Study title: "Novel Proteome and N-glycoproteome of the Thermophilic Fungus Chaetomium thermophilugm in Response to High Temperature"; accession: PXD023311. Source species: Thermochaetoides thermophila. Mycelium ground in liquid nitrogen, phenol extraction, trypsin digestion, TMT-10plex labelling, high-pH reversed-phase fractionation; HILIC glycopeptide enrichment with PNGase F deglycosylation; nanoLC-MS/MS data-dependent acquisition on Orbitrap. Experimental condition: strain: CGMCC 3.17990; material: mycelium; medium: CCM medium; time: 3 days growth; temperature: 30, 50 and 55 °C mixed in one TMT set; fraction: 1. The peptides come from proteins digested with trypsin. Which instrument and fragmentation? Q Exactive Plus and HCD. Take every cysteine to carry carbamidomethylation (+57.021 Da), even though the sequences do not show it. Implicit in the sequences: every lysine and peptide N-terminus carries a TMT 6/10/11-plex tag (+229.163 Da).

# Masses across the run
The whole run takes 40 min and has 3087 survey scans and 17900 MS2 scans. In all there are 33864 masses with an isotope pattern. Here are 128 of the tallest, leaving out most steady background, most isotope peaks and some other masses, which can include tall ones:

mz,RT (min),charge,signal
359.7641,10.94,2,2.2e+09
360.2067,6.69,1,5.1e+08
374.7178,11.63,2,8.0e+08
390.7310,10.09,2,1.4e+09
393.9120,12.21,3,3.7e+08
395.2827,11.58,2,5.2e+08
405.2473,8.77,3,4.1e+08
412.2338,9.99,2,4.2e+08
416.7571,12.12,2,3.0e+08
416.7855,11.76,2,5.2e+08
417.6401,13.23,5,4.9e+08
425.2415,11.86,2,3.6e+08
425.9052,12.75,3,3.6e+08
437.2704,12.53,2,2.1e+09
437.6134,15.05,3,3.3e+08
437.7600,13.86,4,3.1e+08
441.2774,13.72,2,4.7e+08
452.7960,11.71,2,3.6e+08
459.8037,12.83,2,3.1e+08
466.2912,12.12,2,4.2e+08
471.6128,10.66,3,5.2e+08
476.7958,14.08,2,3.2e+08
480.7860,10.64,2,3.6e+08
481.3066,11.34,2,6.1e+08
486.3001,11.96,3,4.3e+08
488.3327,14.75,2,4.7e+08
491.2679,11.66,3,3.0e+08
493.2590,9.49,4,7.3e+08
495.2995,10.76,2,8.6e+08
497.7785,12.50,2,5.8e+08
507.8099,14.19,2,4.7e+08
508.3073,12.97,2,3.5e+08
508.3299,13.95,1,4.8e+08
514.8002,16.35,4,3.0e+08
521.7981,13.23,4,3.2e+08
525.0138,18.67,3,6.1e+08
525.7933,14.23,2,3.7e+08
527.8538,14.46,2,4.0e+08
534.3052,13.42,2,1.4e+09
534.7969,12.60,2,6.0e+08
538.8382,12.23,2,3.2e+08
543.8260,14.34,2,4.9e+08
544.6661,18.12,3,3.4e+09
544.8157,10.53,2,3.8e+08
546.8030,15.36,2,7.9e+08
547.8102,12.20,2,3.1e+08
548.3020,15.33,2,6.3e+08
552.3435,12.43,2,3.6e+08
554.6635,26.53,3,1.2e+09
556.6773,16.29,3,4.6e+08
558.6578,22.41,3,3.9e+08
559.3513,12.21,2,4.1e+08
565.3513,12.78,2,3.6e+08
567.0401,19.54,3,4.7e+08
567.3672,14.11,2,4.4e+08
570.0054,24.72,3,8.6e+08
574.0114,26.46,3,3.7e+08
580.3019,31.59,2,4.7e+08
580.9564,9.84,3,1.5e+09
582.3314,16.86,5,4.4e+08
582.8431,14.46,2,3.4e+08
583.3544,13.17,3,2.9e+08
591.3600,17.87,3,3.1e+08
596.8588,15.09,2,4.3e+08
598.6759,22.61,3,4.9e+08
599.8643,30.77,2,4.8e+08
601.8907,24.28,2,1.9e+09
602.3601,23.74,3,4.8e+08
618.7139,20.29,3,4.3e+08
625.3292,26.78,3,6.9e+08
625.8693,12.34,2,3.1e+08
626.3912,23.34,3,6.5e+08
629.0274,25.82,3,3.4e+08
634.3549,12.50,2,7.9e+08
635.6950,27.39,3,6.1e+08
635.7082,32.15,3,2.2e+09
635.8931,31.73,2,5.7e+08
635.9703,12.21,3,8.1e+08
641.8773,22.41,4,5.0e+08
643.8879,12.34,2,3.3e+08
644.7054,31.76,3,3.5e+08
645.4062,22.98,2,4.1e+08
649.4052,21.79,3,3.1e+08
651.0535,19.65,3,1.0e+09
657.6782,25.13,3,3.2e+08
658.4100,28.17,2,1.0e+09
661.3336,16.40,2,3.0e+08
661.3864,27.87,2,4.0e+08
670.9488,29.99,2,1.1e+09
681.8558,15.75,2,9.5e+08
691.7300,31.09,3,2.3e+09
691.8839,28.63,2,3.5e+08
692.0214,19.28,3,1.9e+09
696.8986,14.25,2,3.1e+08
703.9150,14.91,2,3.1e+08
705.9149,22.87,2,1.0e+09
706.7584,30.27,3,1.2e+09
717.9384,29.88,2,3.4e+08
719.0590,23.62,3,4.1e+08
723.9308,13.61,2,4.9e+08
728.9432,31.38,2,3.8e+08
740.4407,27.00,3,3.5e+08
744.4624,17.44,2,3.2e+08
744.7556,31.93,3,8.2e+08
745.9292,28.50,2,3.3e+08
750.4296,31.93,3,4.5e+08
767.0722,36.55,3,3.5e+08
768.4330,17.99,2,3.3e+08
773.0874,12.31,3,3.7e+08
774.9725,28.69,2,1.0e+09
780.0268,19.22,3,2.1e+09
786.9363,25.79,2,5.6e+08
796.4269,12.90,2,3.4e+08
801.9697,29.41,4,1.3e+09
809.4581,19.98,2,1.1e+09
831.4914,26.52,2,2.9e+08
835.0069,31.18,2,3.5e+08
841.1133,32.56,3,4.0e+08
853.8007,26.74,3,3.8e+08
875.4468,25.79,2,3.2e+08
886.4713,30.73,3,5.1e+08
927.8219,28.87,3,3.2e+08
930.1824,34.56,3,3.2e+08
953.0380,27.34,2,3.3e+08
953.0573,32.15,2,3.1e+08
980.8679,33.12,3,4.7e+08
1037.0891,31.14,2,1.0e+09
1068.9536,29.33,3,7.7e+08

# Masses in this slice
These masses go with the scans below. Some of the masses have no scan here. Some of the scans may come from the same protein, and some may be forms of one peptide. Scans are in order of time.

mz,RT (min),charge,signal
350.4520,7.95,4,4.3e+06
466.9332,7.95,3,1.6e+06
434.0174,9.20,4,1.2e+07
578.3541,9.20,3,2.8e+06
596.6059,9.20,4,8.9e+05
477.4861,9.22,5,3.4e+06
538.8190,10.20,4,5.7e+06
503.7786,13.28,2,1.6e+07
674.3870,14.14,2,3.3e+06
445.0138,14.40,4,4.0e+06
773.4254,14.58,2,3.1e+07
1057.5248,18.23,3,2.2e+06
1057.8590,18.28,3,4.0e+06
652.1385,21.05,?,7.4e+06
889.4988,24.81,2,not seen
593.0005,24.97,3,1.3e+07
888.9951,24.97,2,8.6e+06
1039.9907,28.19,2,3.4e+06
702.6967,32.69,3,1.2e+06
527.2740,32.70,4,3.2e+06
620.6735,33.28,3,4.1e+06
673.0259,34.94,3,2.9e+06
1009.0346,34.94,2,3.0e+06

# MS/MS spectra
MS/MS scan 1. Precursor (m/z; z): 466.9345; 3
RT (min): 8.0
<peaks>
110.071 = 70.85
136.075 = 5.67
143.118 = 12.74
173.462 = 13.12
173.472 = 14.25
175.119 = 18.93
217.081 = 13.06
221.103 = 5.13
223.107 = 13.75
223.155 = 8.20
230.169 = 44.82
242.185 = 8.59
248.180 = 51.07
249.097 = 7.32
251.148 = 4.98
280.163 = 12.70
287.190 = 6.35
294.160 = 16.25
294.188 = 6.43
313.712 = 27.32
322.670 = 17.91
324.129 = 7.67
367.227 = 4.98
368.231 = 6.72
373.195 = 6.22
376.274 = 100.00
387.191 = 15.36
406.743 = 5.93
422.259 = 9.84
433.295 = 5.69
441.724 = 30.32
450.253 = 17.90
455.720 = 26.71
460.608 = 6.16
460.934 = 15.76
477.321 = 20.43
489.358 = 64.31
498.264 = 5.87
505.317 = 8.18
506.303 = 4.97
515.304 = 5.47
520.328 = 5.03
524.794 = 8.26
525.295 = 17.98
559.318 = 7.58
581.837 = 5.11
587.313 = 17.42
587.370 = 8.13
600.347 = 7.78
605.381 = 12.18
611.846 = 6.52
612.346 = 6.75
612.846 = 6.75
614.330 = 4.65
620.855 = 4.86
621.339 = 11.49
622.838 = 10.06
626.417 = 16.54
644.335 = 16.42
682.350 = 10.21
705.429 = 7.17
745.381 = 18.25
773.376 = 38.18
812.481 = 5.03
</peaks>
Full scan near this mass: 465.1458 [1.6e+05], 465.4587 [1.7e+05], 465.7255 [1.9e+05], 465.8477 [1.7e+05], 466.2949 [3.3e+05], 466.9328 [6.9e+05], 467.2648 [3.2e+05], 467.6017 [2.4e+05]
Peaks accounted for:
376.274,y1 +K
489.358,y2 +I
626.417,y3 +H
313.712,y3(2+)
812.481,y5 +GE
406.743,y5(2+)
287.190,b1 +G
450.253,b2 +Y
587.313,b3 +H
294.160,b3(2+)
644.335,b4 +G
322.670,b4(2+)
773.376,b5 +E
387.191,b5(2+)
455.720,b6(2+) +H
422.259,a2
559.318,a3
745.381,a5
460.934,precursor-H2O(3+)
223.155,HI-CO internal
251.148,HI internal
324.129,HGE internal
110.071,immonium H
136.075,immonium Y
230.169,cleaved tag
Candidate: GYHGEHIK (confidence 0.99)

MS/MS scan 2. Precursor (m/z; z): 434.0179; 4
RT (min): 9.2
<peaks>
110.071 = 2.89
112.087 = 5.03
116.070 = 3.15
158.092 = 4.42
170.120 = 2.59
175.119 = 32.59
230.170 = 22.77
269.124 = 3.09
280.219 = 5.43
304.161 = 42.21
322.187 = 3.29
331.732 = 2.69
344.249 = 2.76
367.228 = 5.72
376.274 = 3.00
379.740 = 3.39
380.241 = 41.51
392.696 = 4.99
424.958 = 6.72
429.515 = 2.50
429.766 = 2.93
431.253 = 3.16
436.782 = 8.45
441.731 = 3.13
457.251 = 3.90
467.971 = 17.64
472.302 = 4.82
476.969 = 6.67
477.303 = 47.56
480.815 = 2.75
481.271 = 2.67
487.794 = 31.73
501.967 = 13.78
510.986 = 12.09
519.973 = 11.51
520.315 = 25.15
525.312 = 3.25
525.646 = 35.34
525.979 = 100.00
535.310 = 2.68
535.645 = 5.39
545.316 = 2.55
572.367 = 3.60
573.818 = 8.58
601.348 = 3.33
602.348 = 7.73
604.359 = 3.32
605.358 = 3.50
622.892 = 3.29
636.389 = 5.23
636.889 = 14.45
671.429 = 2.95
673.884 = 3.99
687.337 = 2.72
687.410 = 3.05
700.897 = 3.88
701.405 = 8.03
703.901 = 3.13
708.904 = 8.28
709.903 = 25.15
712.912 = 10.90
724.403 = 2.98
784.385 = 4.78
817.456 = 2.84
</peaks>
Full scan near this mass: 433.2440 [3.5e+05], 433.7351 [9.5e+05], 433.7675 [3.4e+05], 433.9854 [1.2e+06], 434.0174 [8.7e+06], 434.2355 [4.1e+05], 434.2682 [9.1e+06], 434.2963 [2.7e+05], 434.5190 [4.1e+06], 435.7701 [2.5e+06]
Peaks accounted for:
175.119,y1 +R
304.161,y2 +E
431.253,y5(2+) +AKE
487.794,y6(2+) +I
573.818,y8(2+) +GD
380.241,b3(2+) +KGD
436.782,b4(2+) +I
472.302,b5(2+) +A
477.303,b7(3+) +KE
520.315,b8(3+) +E
158.092,y1-NH3
429.515,precursor-H2O(4+)
671.429,IAKE internal
112.087,immonium R-NH3
230.170,cleaved tag
429.766,precursor-H2O(4+) 13C
Candidate: KGDIAKEER (confidence 0.99)

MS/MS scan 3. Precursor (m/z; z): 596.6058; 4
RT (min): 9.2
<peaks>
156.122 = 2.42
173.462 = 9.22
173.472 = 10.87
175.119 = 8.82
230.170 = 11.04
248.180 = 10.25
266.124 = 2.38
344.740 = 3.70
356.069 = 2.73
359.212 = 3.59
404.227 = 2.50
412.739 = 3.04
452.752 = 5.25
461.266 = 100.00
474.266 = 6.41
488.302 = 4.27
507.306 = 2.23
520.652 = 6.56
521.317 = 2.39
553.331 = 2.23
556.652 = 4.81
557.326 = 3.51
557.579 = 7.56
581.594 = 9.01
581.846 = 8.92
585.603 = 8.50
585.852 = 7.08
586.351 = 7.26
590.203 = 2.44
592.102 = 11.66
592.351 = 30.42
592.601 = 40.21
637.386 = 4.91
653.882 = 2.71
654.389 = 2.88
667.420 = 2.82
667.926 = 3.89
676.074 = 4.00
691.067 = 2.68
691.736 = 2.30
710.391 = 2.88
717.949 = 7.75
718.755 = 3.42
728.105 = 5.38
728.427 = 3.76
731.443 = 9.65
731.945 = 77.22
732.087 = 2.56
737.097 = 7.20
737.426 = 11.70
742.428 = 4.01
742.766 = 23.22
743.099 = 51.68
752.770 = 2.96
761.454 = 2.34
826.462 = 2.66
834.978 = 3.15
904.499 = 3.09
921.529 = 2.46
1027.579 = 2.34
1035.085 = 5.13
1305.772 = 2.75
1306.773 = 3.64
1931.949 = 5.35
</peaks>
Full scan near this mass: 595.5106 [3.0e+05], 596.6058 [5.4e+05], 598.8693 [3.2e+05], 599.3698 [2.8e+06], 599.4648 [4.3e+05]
Peaks accounted for:
175.119,y1 +R
474.266,y4 +PTT
412.739,y7(2+) +PPR
921.529,y8 +P
461.266,y8(2+)
556.652,y12(3+)
359.212,b1 +E
667.420,b5(2+)
731.945,b6(2+) +E
488.302,b6(3+)
520.652,b7(3+) +P
637.386,b10(3+) +PPR
737.097,b13(3+) +PTT
710.391,y6-NH3
404.227,y7-NH3(2+)
904.499,y8-NH3
452.752,y8-NH3(2+)
592.102,precursor-H2O(4+)
592.351,precursor-NH3(4+)
230.170,cleaved tag
592.601,precursor-NH3(4+) 13C
667.926,b5(2+) 13C
737.426,b13(3+) 13C
Candidate: EKPKYEPPPRPTTR (confidence 0.90)

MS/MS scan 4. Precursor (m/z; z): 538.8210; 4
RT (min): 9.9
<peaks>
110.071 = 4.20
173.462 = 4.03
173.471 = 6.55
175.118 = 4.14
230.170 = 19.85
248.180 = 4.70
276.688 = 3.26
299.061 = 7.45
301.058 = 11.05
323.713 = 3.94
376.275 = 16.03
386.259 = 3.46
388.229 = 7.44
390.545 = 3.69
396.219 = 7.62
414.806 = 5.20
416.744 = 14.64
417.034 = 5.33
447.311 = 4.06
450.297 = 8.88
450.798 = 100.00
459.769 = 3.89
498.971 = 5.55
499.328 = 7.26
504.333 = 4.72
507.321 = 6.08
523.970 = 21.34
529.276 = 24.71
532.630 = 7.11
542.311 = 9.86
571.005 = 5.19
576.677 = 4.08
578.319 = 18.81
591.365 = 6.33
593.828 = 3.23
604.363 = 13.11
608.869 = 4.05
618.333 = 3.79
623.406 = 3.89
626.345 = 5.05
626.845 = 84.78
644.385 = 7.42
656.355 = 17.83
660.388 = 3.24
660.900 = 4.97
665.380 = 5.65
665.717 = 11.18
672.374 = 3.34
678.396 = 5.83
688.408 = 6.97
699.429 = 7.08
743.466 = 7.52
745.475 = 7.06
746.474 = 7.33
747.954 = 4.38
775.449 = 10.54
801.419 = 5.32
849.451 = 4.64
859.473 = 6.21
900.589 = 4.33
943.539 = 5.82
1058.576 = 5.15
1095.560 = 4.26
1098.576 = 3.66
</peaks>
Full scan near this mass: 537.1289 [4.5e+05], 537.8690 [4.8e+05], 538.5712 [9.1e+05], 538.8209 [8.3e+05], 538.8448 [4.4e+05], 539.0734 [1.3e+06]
Peaks accounted for:
175.118,y1 +R
323.713,y3(2+) +NK
416.744,y5(2+) +GE
1058.576,y7 +PE
578.319,y8(2+) +P
626.845,y9(2+) +P
900.589,b4
450.798,b4(2+)
499.328,b5(2+) +P
660.900,b8(2+) +PPE
618.333,y9-NH3(2+)
230.170,cleaved tag
Candidate: VVKDPPPEGENKR (confidence 0.99)

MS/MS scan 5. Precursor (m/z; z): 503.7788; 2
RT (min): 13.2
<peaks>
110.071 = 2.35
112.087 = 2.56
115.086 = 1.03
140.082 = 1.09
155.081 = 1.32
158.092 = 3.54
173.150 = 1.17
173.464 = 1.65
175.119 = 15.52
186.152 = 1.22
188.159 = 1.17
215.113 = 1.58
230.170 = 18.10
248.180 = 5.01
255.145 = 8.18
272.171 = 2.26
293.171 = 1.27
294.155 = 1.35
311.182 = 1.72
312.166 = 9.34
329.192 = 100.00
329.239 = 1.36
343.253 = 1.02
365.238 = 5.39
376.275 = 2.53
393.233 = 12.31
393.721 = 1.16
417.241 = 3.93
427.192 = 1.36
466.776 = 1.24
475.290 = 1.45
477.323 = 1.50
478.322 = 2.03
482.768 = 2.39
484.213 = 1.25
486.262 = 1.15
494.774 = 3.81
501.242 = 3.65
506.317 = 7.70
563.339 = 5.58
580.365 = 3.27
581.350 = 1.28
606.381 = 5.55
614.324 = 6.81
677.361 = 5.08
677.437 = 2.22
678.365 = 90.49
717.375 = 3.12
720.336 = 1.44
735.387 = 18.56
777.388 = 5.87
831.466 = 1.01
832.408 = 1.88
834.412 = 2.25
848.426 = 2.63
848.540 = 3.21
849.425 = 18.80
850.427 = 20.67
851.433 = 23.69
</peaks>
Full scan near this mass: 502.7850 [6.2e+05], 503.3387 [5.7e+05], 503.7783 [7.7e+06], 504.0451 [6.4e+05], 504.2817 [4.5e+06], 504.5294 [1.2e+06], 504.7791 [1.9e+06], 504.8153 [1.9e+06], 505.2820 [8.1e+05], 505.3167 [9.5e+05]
Peaks accounted for:
175.119,y1 +R
272.171,y2 +P
329.192,y3 +G
501.242,y5 +GD
614.324,y6 +L
393.233,b1 +Y
506.317,b2 +L
563.339,b3 +G
678.365,b4 +D
735.387,b5 +G
158.092,y1-NH3
255.145,y2-NH3
311.182,y3-H2O
312.166,y3-NH3
427.192,y4-NH3
484.213,y5-NH3
717.375,b5-H2O
365.238,a1
478.322,a2
494.774,precursor-H2O(2+)
155.081,GP internal
112.087,immonium R-NH3
230.170,cleaved tag
Candidate: YLGDGPR (confidence 0.99)

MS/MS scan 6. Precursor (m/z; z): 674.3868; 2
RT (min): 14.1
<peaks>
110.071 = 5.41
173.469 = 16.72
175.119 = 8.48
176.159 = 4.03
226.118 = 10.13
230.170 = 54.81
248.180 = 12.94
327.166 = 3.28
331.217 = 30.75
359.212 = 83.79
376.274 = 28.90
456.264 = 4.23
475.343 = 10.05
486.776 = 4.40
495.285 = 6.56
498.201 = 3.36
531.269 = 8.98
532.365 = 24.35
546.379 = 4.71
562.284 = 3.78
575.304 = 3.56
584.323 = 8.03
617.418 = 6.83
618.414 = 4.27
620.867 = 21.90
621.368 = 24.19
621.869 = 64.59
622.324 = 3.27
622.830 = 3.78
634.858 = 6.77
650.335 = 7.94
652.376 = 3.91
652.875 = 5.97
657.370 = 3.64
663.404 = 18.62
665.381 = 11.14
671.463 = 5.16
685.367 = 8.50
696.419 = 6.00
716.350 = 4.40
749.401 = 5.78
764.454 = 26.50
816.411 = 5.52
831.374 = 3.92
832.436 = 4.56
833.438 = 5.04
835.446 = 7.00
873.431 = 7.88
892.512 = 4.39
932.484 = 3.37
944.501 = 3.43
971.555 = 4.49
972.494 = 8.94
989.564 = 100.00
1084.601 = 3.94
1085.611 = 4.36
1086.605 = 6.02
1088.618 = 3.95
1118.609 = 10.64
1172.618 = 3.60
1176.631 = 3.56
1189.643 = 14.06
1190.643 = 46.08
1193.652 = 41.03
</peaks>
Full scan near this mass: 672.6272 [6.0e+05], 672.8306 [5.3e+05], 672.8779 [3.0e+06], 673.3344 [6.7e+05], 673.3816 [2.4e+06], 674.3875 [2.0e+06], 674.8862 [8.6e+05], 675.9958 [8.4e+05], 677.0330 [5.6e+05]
Peaks accounted for:
376.274,y1 +K
475.343,y2 +V
532.365,y3 +G
663.404,y4 +M
764.454,y5 +T
892.512,y6 +Q
989.564,y7 +P
495.285,y7(2+)
359.212,b1 +E
456.264,b2 +P
584.323,b3 +Q
685.367,b4 +T
816.411,b5 +M
873.431,b6 +G
972.494,b7 +V
971.555,y7-H2O
486.776,y7-NH3(2+)
331.217,a1
657.370,a4
944.501,a7
665.381,precursor-H2O(2+)
226.118,PQ internal
327.166,PQT internal
230.170,cleaved tag
Candidate: EPQTMGVK (confidence 0.99)

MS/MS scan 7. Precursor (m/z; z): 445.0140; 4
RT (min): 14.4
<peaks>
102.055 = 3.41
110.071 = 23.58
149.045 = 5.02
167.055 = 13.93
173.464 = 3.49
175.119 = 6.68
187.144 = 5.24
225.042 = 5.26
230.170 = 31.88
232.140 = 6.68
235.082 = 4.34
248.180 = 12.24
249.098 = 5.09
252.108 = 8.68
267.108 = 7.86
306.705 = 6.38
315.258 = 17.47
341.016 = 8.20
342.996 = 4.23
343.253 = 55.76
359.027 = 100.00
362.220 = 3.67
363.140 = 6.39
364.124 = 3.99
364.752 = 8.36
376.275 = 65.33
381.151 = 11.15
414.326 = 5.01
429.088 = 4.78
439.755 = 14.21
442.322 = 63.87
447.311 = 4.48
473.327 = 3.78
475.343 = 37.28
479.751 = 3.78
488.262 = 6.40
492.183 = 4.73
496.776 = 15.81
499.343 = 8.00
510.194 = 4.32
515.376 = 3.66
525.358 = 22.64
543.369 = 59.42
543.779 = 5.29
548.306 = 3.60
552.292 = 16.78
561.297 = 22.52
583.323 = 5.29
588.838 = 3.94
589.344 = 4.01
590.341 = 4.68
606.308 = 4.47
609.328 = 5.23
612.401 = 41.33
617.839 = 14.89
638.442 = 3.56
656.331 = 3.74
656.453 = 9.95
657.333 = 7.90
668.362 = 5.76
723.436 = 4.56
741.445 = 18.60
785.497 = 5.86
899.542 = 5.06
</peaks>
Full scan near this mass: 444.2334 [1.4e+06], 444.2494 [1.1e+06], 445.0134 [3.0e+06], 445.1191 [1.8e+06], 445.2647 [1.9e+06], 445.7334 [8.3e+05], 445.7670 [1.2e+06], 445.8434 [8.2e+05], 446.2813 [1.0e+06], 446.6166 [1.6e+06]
Peaks accounted for:
376.275,y1 +K
475.343,y2 +V
612.401,y3 +H
306.705,y3(2+)
741.445,y4 +E
439.755,y5(2+) +H
496.776,y6(2+) +N
561.297,y7(2+) +E
617.839,y8(2+) +L
668.362,y9(2+) +T
343.253,b1 +I
442.322,b2 +V
543.369,b3 +T
656.453,b4 +L
785.497,b5 +E
899.542,b6 +N
583.323,b8(2+) +HE
723.436,y4-H2O
362.220,y4-H2O(2+)
488.262,y6-NH3(2+)
552.292,y7-H2O(2+)
609.328,y8-NH3(2+)
525.358,b3-H2O
638.442,b4-H2O
315.258,a1
414.326,a2
515.376,a3
249.098,HE-H2O internal
252.108,NH internal
267.108,HE internal
363.140,ENH-H2O internal
381.151,ENH internal
510.194,ENHE internal
102.055,immonium E
110.071,immonium H
230.170,cleaved tag
Candidate: IVTLENHEHVK (confidence 0.99)

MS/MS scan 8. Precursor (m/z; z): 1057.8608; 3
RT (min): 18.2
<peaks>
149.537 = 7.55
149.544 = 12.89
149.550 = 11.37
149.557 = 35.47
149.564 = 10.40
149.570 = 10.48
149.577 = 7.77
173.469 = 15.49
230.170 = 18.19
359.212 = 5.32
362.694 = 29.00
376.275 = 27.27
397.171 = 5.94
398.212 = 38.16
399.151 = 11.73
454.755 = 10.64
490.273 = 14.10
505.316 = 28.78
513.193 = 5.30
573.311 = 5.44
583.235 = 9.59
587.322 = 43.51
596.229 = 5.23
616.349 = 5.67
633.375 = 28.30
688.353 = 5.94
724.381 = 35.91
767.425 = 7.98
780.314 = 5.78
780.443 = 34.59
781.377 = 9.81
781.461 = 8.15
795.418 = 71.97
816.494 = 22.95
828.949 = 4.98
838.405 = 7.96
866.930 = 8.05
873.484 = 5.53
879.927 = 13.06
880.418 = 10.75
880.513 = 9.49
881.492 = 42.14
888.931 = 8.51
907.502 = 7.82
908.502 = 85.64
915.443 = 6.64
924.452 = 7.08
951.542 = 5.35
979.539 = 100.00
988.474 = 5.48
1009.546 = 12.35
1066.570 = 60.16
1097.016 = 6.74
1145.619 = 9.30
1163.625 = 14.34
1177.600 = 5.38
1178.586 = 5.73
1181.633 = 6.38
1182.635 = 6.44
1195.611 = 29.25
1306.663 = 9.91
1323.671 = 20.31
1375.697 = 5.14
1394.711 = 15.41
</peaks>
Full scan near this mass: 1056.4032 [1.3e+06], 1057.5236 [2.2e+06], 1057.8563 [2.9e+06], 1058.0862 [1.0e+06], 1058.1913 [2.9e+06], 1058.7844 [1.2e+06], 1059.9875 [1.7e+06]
Peaks accounted for:
376.275,y1 +K
505.316,y2 +E
633.375,y3 +Q
780.443,y4 +F
881.492,y5 +T
1009.546,y6 +Q
1066.570,y7 +G
1195.611,y8 +E
1323.671,y9 +Q
1394.711,y10 +A
359.212,b1 +E
587.322,b3 +LD
724.381,b4 +H
362.694,b4(2+)
795.418,b5 +A
398.212,b5(2+)
908.502,b6 +I
454.755,b6(2+)
979.539,b7 +A
490.273,b7(2+)
1163.625,b9 +PS
1375.697,b11 +PD
688.353,b11(2+)
838.405,b14(2+) +ADN
888.931,b15(2+) +T
924.452,b16(2+) +A
988.474,b17(2+) +Q
616.349,y3-NH3
1177.600,y8-H2O
1178.586,y8-NH3
1145.619,b9-H2O
573.311,b9-H2O(2+)
879.927,b15-H2O(2+)
880.418,b15-NH3(2+)
915.443,b16-H2O(2+)
767.425,a5
951.542,a7
397.171,PSPD internal
399.151,PDAD internal
513.193,PDADN internal
583.235,PSPDAD internal
230.170,cleaved tag
Candidate: ELDHAIAPSPDADNTAQEGQTFQEK selected as M+1 (confidence 0.99)

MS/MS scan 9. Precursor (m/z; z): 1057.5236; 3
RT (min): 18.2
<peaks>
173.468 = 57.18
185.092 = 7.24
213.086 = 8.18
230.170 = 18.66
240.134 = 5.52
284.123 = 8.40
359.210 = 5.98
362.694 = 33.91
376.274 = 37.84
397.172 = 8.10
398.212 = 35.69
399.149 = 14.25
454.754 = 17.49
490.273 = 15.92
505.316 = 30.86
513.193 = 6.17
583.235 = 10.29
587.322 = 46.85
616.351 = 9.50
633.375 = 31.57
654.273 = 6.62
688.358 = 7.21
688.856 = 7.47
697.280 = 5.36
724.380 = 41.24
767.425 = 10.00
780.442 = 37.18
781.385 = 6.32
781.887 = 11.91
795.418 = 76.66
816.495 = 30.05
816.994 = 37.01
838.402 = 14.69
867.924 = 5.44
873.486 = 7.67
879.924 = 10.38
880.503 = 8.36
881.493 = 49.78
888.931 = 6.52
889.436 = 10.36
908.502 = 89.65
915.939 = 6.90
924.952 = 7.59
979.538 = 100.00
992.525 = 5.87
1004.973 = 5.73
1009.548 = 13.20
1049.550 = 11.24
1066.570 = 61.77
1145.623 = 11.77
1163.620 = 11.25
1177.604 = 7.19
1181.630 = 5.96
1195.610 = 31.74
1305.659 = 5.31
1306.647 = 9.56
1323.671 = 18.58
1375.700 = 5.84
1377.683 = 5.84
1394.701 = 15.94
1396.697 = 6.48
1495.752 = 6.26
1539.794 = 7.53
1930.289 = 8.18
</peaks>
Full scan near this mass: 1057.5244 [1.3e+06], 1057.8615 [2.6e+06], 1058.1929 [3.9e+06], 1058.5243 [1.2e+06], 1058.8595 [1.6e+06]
Peaks accounted for:
376.274,y1 +K
505.316,y2 +E
633.375,y3 +Q
780.442,y4 +F
881.493,y5 +T
1009.548,y6 +Q
1066.570,y7 +G
1195.610,y8 +E
1323.671,y9 +Q
1394.701,y10 +A
1495.752,y11 +T
359.210,b1 +E
587.322,b3 +LD
724.380,b4 +H
362.694,b4(2+)
795.418,b5 +A
398.212,b5(2+)
908.502,b6 +I
454.754,b6(2+)
979.538,b7 +A
490.273,b7(2+)
1163.620,b9 +PS
1375.700,b11 +PD
688.358,b11(2+)
781.385,b13(2+) +AD
838.402,b14(2+) +N
888.931,b15(2+) +T
616.351,y3-NH3
992.525,y6-NH3
1049.550,y7-NH3
1177.604,y8-H2O
1305.659,y9-H2O
1306.647,y9-NH3
1377.683,y10-NH3
688.856,y10-H2O(2+)
889.436,y14-H2O(2+)
879.924,b15-H2O(2+)
915.939,b16-NH3(2+)
767.425,a5
880.503,a6
185.092,PS internal
213.086,PD internal
284.123,PDA internal
397.172,PSPD internal
399.149,PDAD internal
513.193,PDADN internal
583.235,PSPDAD internal
230.170,cleaved tag
781.887,b13(2+) 13C
Candidate: ELDHAIAPSPDADNTAQEGQTFQEK (confidence 0.99)

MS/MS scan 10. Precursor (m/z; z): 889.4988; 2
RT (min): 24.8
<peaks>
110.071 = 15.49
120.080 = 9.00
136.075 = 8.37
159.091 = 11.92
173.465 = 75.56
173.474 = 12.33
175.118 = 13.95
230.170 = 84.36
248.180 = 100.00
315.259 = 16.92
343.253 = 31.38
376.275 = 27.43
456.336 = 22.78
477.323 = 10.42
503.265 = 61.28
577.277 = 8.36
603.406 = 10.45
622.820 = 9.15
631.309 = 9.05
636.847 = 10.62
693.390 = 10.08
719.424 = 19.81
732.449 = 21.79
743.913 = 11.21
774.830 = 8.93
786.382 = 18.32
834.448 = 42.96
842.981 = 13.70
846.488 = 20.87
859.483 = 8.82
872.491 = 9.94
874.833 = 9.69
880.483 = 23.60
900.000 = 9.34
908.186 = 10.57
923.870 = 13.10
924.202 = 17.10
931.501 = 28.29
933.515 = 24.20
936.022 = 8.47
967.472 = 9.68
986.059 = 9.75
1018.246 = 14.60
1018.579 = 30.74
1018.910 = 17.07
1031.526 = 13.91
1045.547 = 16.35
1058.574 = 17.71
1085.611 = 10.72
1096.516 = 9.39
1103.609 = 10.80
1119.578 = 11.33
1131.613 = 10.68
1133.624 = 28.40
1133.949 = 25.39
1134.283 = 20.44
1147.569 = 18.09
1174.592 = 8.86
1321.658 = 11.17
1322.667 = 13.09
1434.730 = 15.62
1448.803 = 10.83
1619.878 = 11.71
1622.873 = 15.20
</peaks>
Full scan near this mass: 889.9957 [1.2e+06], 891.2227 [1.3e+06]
Peaks accounted for:
376.275,y1 +K
477.323,y2 +T
719.424,y4 +QN
834.448,y5 +D
931.501,y6 +P
1045.547,y7 +N
1174.592,y8 +E
1321.658,y9 +F
1434.730,y10 +L
343.253,b1 +I
456.336,b2 +L
603.406,b3 +F
732.449,b4 +E
846.488,b5 +N
1058.574,b7 +PD
315.259,a1
880.483,precursor-NH3(2+)
120.080,immonium F
230.170,cleaved tag
1322.667,y9 13C
Candidate: ILFENPDQNTK selected as M+1 (confidence 0.99)

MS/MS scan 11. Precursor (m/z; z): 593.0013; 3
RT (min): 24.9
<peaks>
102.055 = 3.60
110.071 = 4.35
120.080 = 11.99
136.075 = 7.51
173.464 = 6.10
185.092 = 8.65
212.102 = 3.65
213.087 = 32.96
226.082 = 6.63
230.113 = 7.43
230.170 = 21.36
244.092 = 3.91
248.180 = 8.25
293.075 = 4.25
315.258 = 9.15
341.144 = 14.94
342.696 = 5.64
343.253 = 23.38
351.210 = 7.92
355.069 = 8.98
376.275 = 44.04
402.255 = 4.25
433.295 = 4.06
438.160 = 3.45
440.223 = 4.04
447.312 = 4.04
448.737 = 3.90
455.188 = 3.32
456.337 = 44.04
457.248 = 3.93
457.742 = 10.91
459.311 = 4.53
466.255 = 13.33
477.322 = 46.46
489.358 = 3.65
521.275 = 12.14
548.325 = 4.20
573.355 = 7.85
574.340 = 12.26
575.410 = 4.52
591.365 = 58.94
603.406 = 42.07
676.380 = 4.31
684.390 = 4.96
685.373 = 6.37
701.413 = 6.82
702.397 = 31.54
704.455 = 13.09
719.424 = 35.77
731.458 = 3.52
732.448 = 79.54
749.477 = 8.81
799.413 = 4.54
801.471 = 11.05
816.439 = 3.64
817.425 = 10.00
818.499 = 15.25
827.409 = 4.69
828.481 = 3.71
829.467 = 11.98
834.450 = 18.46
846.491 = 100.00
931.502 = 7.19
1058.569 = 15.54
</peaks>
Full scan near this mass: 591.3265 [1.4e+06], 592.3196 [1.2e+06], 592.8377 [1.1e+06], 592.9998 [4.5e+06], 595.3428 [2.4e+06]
Peaks accounted for:
376.275,y1 +K
477.322,y2 +T
591.365,y3 +N
719.424,y4 +Q
834.450,y5 +D
931.502,y6 +P
466.255,y6(2+)
343.253,b1 +I
456.337,b2 +L
603.406,b3 +F
732.448,b4 +E
846.491,b5 +N
1058.569,b7 +PD
459.311,y2-H2O
573.355,y3-H2O
574.340,y3-NH3
701.413,y4-H2O
702.397,y4-NH3
351.210,y4-H2O(2+)
816.439,y5-H2O
817.425,y5-NH3
457.248,y6-H2O(2+)
457.742,y6-NH3(2+)
828.481,b5-H2O
829.467,b5-NH3
315.258,a1
575.410,a3
704.455,a4
818.499,a5
185.092,PD-CO internal
212.102,NP internal
213.087,PD internal
226.082,EN-H2O internal
244.092,EN internal
341.144,ENP internal
455.188,NPDQ internal
102.055,immonium E
120.080,immonium F
230.170,cleaved tag
Candidate: ILFENPDQNTK (confidence 0.99)

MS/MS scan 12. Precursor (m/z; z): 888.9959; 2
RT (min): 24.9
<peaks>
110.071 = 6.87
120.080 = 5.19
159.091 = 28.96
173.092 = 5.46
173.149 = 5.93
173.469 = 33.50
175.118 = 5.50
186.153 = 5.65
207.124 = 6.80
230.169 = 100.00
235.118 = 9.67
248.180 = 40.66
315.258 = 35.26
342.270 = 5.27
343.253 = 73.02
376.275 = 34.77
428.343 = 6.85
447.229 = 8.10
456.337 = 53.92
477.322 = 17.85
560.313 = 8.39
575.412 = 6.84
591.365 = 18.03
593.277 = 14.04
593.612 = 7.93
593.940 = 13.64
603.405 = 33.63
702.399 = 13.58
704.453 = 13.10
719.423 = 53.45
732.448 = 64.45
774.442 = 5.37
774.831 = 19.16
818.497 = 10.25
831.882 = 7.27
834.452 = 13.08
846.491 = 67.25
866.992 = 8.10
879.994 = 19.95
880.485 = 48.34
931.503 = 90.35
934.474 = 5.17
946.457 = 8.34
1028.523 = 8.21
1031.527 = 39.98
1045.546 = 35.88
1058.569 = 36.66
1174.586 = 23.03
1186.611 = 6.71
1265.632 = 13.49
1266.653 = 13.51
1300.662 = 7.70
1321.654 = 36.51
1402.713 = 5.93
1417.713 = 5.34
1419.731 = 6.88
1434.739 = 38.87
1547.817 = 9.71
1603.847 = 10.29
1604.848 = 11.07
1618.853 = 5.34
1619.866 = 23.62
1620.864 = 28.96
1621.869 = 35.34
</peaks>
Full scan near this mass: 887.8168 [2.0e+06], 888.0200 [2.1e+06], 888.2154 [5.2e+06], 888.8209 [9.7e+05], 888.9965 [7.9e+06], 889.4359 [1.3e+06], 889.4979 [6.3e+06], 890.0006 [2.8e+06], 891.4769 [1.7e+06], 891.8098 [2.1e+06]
Same neutral mass as scan 11, in a different charge state and at about the same time. The peaks in common include that scan's b5, b7, y1, y2, y3, y4, y5 and y6.
Peaks accounted for:
376.275,y1 +K
477.322,y2 +T
591.365,y3 +N
719.423,y4 +Q
834.452,y5 +D
931.503,y6 +P
1045.546,y7 +N
1174.586,y8 +E
1321.654,y9 +F
1434.739,y10 +L
343.253,b1 +I
456.337,b2 +L
603.405,b3 +F
732.448,b4 +E
846.491,b5 +N
1058.569,b7 +PD
1300.662,b9 +QN
702.399,y4-NH3
1028.523,y7-NH3
1417.713,y10-NH3
315.258,a1
428.343,a2
575.412,a3
704.453,a4
818.497,a5
879.994,precursor-H2O(2+)
880.485,precursor-NH3(2+)
120.080,immonium F
230.169,cleaved tag
Candidate: ILFENPDQNTK (confidence 0.99)

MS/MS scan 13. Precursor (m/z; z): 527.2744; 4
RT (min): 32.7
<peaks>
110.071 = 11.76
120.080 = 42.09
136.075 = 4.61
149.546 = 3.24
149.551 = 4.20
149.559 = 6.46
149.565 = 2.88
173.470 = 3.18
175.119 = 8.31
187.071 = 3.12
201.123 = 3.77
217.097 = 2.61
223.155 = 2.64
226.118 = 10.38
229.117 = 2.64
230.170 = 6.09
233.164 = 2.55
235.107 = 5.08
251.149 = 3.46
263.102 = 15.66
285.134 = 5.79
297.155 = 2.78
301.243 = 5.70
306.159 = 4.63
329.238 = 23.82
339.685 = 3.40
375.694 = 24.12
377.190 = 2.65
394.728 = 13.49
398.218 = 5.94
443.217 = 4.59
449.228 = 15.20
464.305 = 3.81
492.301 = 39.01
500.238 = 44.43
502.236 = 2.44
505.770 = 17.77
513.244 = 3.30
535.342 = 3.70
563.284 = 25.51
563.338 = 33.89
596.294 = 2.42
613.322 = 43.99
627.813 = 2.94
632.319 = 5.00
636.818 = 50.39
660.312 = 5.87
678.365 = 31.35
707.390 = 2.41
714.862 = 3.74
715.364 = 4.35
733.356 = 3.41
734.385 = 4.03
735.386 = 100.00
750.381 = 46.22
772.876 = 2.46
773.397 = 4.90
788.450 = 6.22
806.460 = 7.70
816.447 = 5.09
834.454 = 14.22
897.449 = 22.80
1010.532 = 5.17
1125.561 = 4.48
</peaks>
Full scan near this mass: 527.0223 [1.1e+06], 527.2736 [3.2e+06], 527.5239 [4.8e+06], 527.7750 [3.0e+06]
Peaks accounted for:
175.119,y1 +R
306.159,y2 +M
443.217,y3 +H
500.238,y4 +G
613.322,y5 +L
750.381,y6 +H
375.694,y6(2+)
897.449,y7 +F
449.228,y7(2+)
1010.532,y8 +L
505.770,y8(2+)
1125.561,y9 +D
563.284,y9(2+)
636.818,y10(2+) +F
714.862,y12(2+) +GV
329.238,b1 +V
492.301,b2 +Y
563.338,b3 +A
678.365,b4 +D
735.386,b5 +G
834.454,b6 +V
596.294,y5-NH3
733.356,y6-NH3
627.813,y10-H2O(2+)
816.447,b6-H2O
301.243,a1
464.305,a2
535.342,a3
707.390,a5
806.460,a6
187.071,AD internal
201.123,DL-CO internal
223.155,HL-CO internal
229.117,DL internal
235.107,YA internal
251.149,HL internal
263.102,FD internal
285.134,FH internal
398.218,LFH internal
513.244,DLFH internal
110.071,immonium H
120.080,immonium F
136.075,immonium Y
230.170,cleaved tag
715.364,y12(2+) 13C
Candidate: VYADGVFDLFHLGHMR (confidence 0.99)

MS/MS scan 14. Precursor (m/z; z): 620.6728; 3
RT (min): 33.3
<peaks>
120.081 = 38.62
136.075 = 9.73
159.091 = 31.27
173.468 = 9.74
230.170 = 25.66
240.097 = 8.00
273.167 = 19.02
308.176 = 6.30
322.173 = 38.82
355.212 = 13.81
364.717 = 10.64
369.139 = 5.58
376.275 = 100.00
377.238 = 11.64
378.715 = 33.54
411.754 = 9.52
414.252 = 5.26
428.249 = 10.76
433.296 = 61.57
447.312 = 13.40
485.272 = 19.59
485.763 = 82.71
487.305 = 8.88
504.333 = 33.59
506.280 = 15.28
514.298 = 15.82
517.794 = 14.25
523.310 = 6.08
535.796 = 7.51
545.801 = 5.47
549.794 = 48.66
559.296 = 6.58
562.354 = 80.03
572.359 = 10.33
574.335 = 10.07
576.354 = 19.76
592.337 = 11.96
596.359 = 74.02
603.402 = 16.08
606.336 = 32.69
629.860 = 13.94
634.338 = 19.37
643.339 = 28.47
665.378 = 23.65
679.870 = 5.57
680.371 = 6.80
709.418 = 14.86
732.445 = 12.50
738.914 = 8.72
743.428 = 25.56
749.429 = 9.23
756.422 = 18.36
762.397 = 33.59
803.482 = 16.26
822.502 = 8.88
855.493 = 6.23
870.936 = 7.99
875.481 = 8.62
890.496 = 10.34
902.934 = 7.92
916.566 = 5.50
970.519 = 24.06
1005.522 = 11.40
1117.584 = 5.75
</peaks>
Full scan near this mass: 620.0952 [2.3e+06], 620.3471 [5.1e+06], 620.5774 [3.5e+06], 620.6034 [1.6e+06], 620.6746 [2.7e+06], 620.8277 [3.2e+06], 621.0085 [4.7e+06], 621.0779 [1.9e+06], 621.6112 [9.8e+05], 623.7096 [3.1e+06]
Peaks accounted for:
376.275,y1 +K
433.296,y2 +G
596.359,y3 +Y
743.428,y4 +F
890.496,y5 +F
1005.522,y6 +D
377.238,b1 +F
514.298,b2 +H
643.339,b3 +E
322.173,b3(2+)
756.422,b4 +L
378.715,b4(2+)
855.493,b5 +V
428.249,b5(2+)
970.519,b6 +D
485.763,b6(2+)
1117.584,b7 +F
559.296,b7(2+)
120.081,immonium F
136.075,immonium Y
230.170,cleaved tag
Candidate: FHELVDFFYGK (confidence 0.99)

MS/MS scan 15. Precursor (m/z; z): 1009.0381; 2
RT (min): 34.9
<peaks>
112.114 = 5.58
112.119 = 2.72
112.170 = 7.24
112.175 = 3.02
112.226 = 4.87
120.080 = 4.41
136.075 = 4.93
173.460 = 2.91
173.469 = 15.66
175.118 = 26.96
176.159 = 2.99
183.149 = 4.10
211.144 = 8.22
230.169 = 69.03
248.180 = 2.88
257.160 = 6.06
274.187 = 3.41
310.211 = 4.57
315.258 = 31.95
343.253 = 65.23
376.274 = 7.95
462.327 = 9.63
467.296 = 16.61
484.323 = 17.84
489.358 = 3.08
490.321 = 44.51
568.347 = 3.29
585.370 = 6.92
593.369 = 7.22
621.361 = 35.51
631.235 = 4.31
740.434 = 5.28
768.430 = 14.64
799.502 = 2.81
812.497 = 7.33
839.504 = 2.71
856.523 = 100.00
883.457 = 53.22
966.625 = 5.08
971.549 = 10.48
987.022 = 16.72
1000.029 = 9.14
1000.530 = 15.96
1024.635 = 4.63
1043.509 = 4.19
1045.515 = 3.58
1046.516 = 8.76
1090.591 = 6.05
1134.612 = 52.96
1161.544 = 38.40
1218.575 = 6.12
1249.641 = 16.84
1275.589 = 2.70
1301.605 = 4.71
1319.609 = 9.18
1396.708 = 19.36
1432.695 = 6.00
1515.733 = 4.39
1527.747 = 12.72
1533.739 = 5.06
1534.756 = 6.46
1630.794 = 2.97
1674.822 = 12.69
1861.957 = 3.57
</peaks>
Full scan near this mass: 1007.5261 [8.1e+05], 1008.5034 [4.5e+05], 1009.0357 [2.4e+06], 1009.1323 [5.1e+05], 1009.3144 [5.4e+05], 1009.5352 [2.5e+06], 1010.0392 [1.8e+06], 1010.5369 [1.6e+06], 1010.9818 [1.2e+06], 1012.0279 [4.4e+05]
Peaks accounted for:
175.118,y1 +R
274.187,y2 +V
484.323,y4 +PI
585.370,y5 +T
799.502,y7 +TL
856.523,y8 +G
971.549,y9 +D
1134.612,y10 +Y
1249.641,y11 +D
1396.708,y12 +F
1527.747,y13 +M
1674.822,y14 +F
343.253,b1 +L
490.321,b2 +F
621.361,b3 +M
768.430,b4 +F
883.457,b5 +D
1046.516,b6 +Y
1161.544,b7 +D
1218.575,b8 +G
1319.609,b9 +T
1432.695,b10 +L
1533.739,b11 +T
1630.794,b12 +P
257.160,y2-NH3
467.296,y4-NH3
568.347,y5-NH3
839.504,y8-NH3
1301.605,b9-H2O
1515.733,b11-H2O
315.258,a1
462.327,a2
593.369,a3
740.434,a4
1000.029,precursor-H2O(2+)
183.149,PI-CO internal
211.144,PI internal
310.211,PIV internal
120.080,immonium F
136.075,immonium Y
230.169,cleaved tag
1000.530,precursor-H2O(2+) 13C
Candidate: LFMFDYDGTLTPIVR (confidence 0.99)

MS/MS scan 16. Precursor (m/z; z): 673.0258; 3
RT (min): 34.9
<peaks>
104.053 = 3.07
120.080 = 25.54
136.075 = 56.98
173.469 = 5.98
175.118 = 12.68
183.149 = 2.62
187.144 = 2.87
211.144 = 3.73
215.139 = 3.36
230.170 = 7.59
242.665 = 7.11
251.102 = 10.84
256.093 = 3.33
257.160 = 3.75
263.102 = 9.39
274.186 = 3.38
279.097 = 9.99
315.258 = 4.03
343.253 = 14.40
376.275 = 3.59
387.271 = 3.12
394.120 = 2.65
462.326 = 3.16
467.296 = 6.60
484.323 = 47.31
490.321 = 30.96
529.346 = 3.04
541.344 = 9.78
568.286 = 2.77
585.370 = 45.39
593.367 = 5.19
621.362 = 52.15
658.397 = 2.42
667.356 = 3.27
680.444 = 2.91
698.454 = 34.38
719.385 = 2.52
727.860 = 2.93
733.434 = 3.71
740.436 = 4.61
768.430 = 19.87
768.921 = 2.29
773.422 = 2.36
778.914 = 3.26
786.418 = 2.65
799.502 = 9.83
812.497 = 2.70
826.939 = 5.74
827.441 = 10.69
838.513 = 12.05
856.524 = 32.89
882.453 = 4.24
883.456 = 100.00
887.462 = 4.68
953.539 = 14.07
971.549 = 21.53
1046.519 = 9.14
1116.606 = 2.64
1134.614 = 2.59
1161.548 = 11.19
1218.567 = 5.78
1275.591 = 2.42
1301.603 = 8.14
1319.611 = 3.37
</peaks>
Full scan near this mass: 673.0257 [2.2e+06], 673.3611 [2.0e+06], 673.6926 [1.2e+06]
Same neutral mass as scan 15, in a different charge state and at about the same time. The peaks in common include that scan's y1, y2, y4, y5, y7, y8, y9 and y10.
Peaks accounted for:
175.118,y1 +R
274.186,y2 +V
387.271,y3 +I
484.323,y4 +P
242.665,y4(2+)
585.370,y5 +T
698.454,y6 +L
799.502,y7 +T
856.524,y8 +G
971.549,y9 +D
1134.614,y10 +Y
343.253,b1 +L
490.321,b2 +F
621.362,b3 +M
768.430,b4 +F
883.456,b5 +D
1046.519,b6 +Y
1161.548,b7 +D
1218.567,b8 +G
1319.611,b9 +T
257.160,y2-NH3
467.296,y4-NH3
680.444,y6-H2O
838.513,y8-H2O
953.539,y9-H2O
1116.606,y10-H2O
1301.603,b9-H2O
315.258,a1
462.326,a2
593.367,a3
740.436,a4
667.356,precursor-NH3(3+)
183.149,PI-CO internal
187.144,TL-CO internal
211.144,PI internal
215.139,TL internal
251.102,DY-CO internal
263.102,FD internal
279.097,DY internal
104.053,immonium M
120.080,immonium F
136.075,immonium Y
230.170,cleaved tag
Candidate: LFMFDYDGTLTPIVR (confidence 0.99)

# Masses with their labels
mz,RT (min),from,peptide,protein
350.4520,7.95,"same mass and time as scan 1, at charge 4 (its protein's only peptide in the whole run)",GYHGEHIK,Small ribosomal subunit protein uS4m (G0S573) (rests on one peptide)
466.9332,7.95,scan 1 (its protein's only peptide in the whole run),GYHGEHIK,Small ribosomal subunit protein uS4m (G0S573) (rests on one peptide)
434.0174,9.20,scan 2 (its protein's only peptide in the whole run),KGDIAKEER,Autophagy-related protein 27 (G0RYL7) (rests on one peptide)
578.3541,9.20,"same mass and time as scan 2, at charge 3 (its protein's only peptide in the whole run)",KGDIAKEER,Autophagy-related protein 27 (G0RYL7) (rests on one peptide)
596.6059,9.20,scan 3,EKPKYEPPPRPTTR,26S proteasome regulatory subunit 4 homolog (G0SH60)
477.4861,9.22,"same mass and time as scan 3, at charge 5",EKPKYEPPPRPTTR,26S proteasome regulatory subunit 4 homolog (G0SH60)
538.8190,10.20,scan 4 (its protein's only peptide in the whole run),VVKDPPPEGENKR,non-specific serine/threonine protein kinase (G0RZT6) (rests on one peptide)
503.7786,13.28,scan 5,YLGDGPR,26S proteasome regulatory subunit 4 homolog (G0SH60)
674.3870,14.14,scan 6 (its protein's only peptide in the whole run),EPQTMGVK,MED17 (rests on one peptide)
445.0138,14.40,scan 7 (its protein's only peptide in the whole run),IVTLENHEHVK,Inhibitor I9 domain-containing protein (G0S3P0) (rests on one peptide)
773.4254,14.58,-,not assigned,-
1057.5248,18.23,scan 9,ELDHAIAPSPDADNTAQEGQTFQEK,Trehalose-6-phosphate synthase-like protein (G0SBC0)
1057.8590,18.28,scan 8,ELDHAIAPSPDADNTAQEGQTFQEK selected as M+1,Trehalose-6-phosphate synthase-like protein (G0SBC0)
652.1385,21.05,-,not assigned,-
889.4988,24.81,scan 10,ILFENPDQNTK selected as M+1,26S proteasome regulatory subunit 4 homolog (G0SH60)
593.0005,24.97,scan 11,ILFENPDQNTK,26S proteasome regulatory subunit 4 homolog (G0SH60)
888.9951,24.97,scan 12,ILFENPDQNTK,26S proteasome regulatory subunit 4 homolog (G0SH60)
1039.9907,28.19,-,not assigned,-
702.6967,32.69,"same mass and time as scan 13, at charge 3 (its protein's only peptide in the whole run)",VYADGVFDLFHLGHMR,choline-phosphate cytidylyltransferase (G0S9I0) (rests on one peptide)
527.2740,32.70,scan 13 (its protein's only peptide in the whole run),VYADGVFDLFHLGHMR,choline-phosphate cytidylyltransferase (G0S9I0) (rests on one peptide)
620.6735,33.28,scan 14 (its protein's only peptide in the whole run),FHELVDFFYGK,CNH domain-containing protein (G0RY05) (rests on one peptide)
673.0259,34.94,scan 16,LFMFDYDGTLTPIVR,Trehalose-6-phosphate synthase-like protein (G0SBC0)
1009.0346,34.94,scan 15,LFMFDYDGTLTPIVR,Trehalose-6-phosphate synthase-like protein (G0SBC0)

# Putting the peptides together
- Scans 3, 5, 10, 11 and 12: 3 peptides of 26S proteasome regulatory subunit 4 homolog (CTHT_0068820, G0SH60, Chaetomium thermophilum). These scans cover residues 23-36, 278-284 and 370-380 of its 459 residues.
- Scans 8, 9, 15 and 16: 2 peptides of Trehalose-6-phosphate synthase-like protein (CTHT_0049680, G0SBC0, Chaetomium thermophilum). These scans cover residues 68-92 and 691-705 of its 971 residues.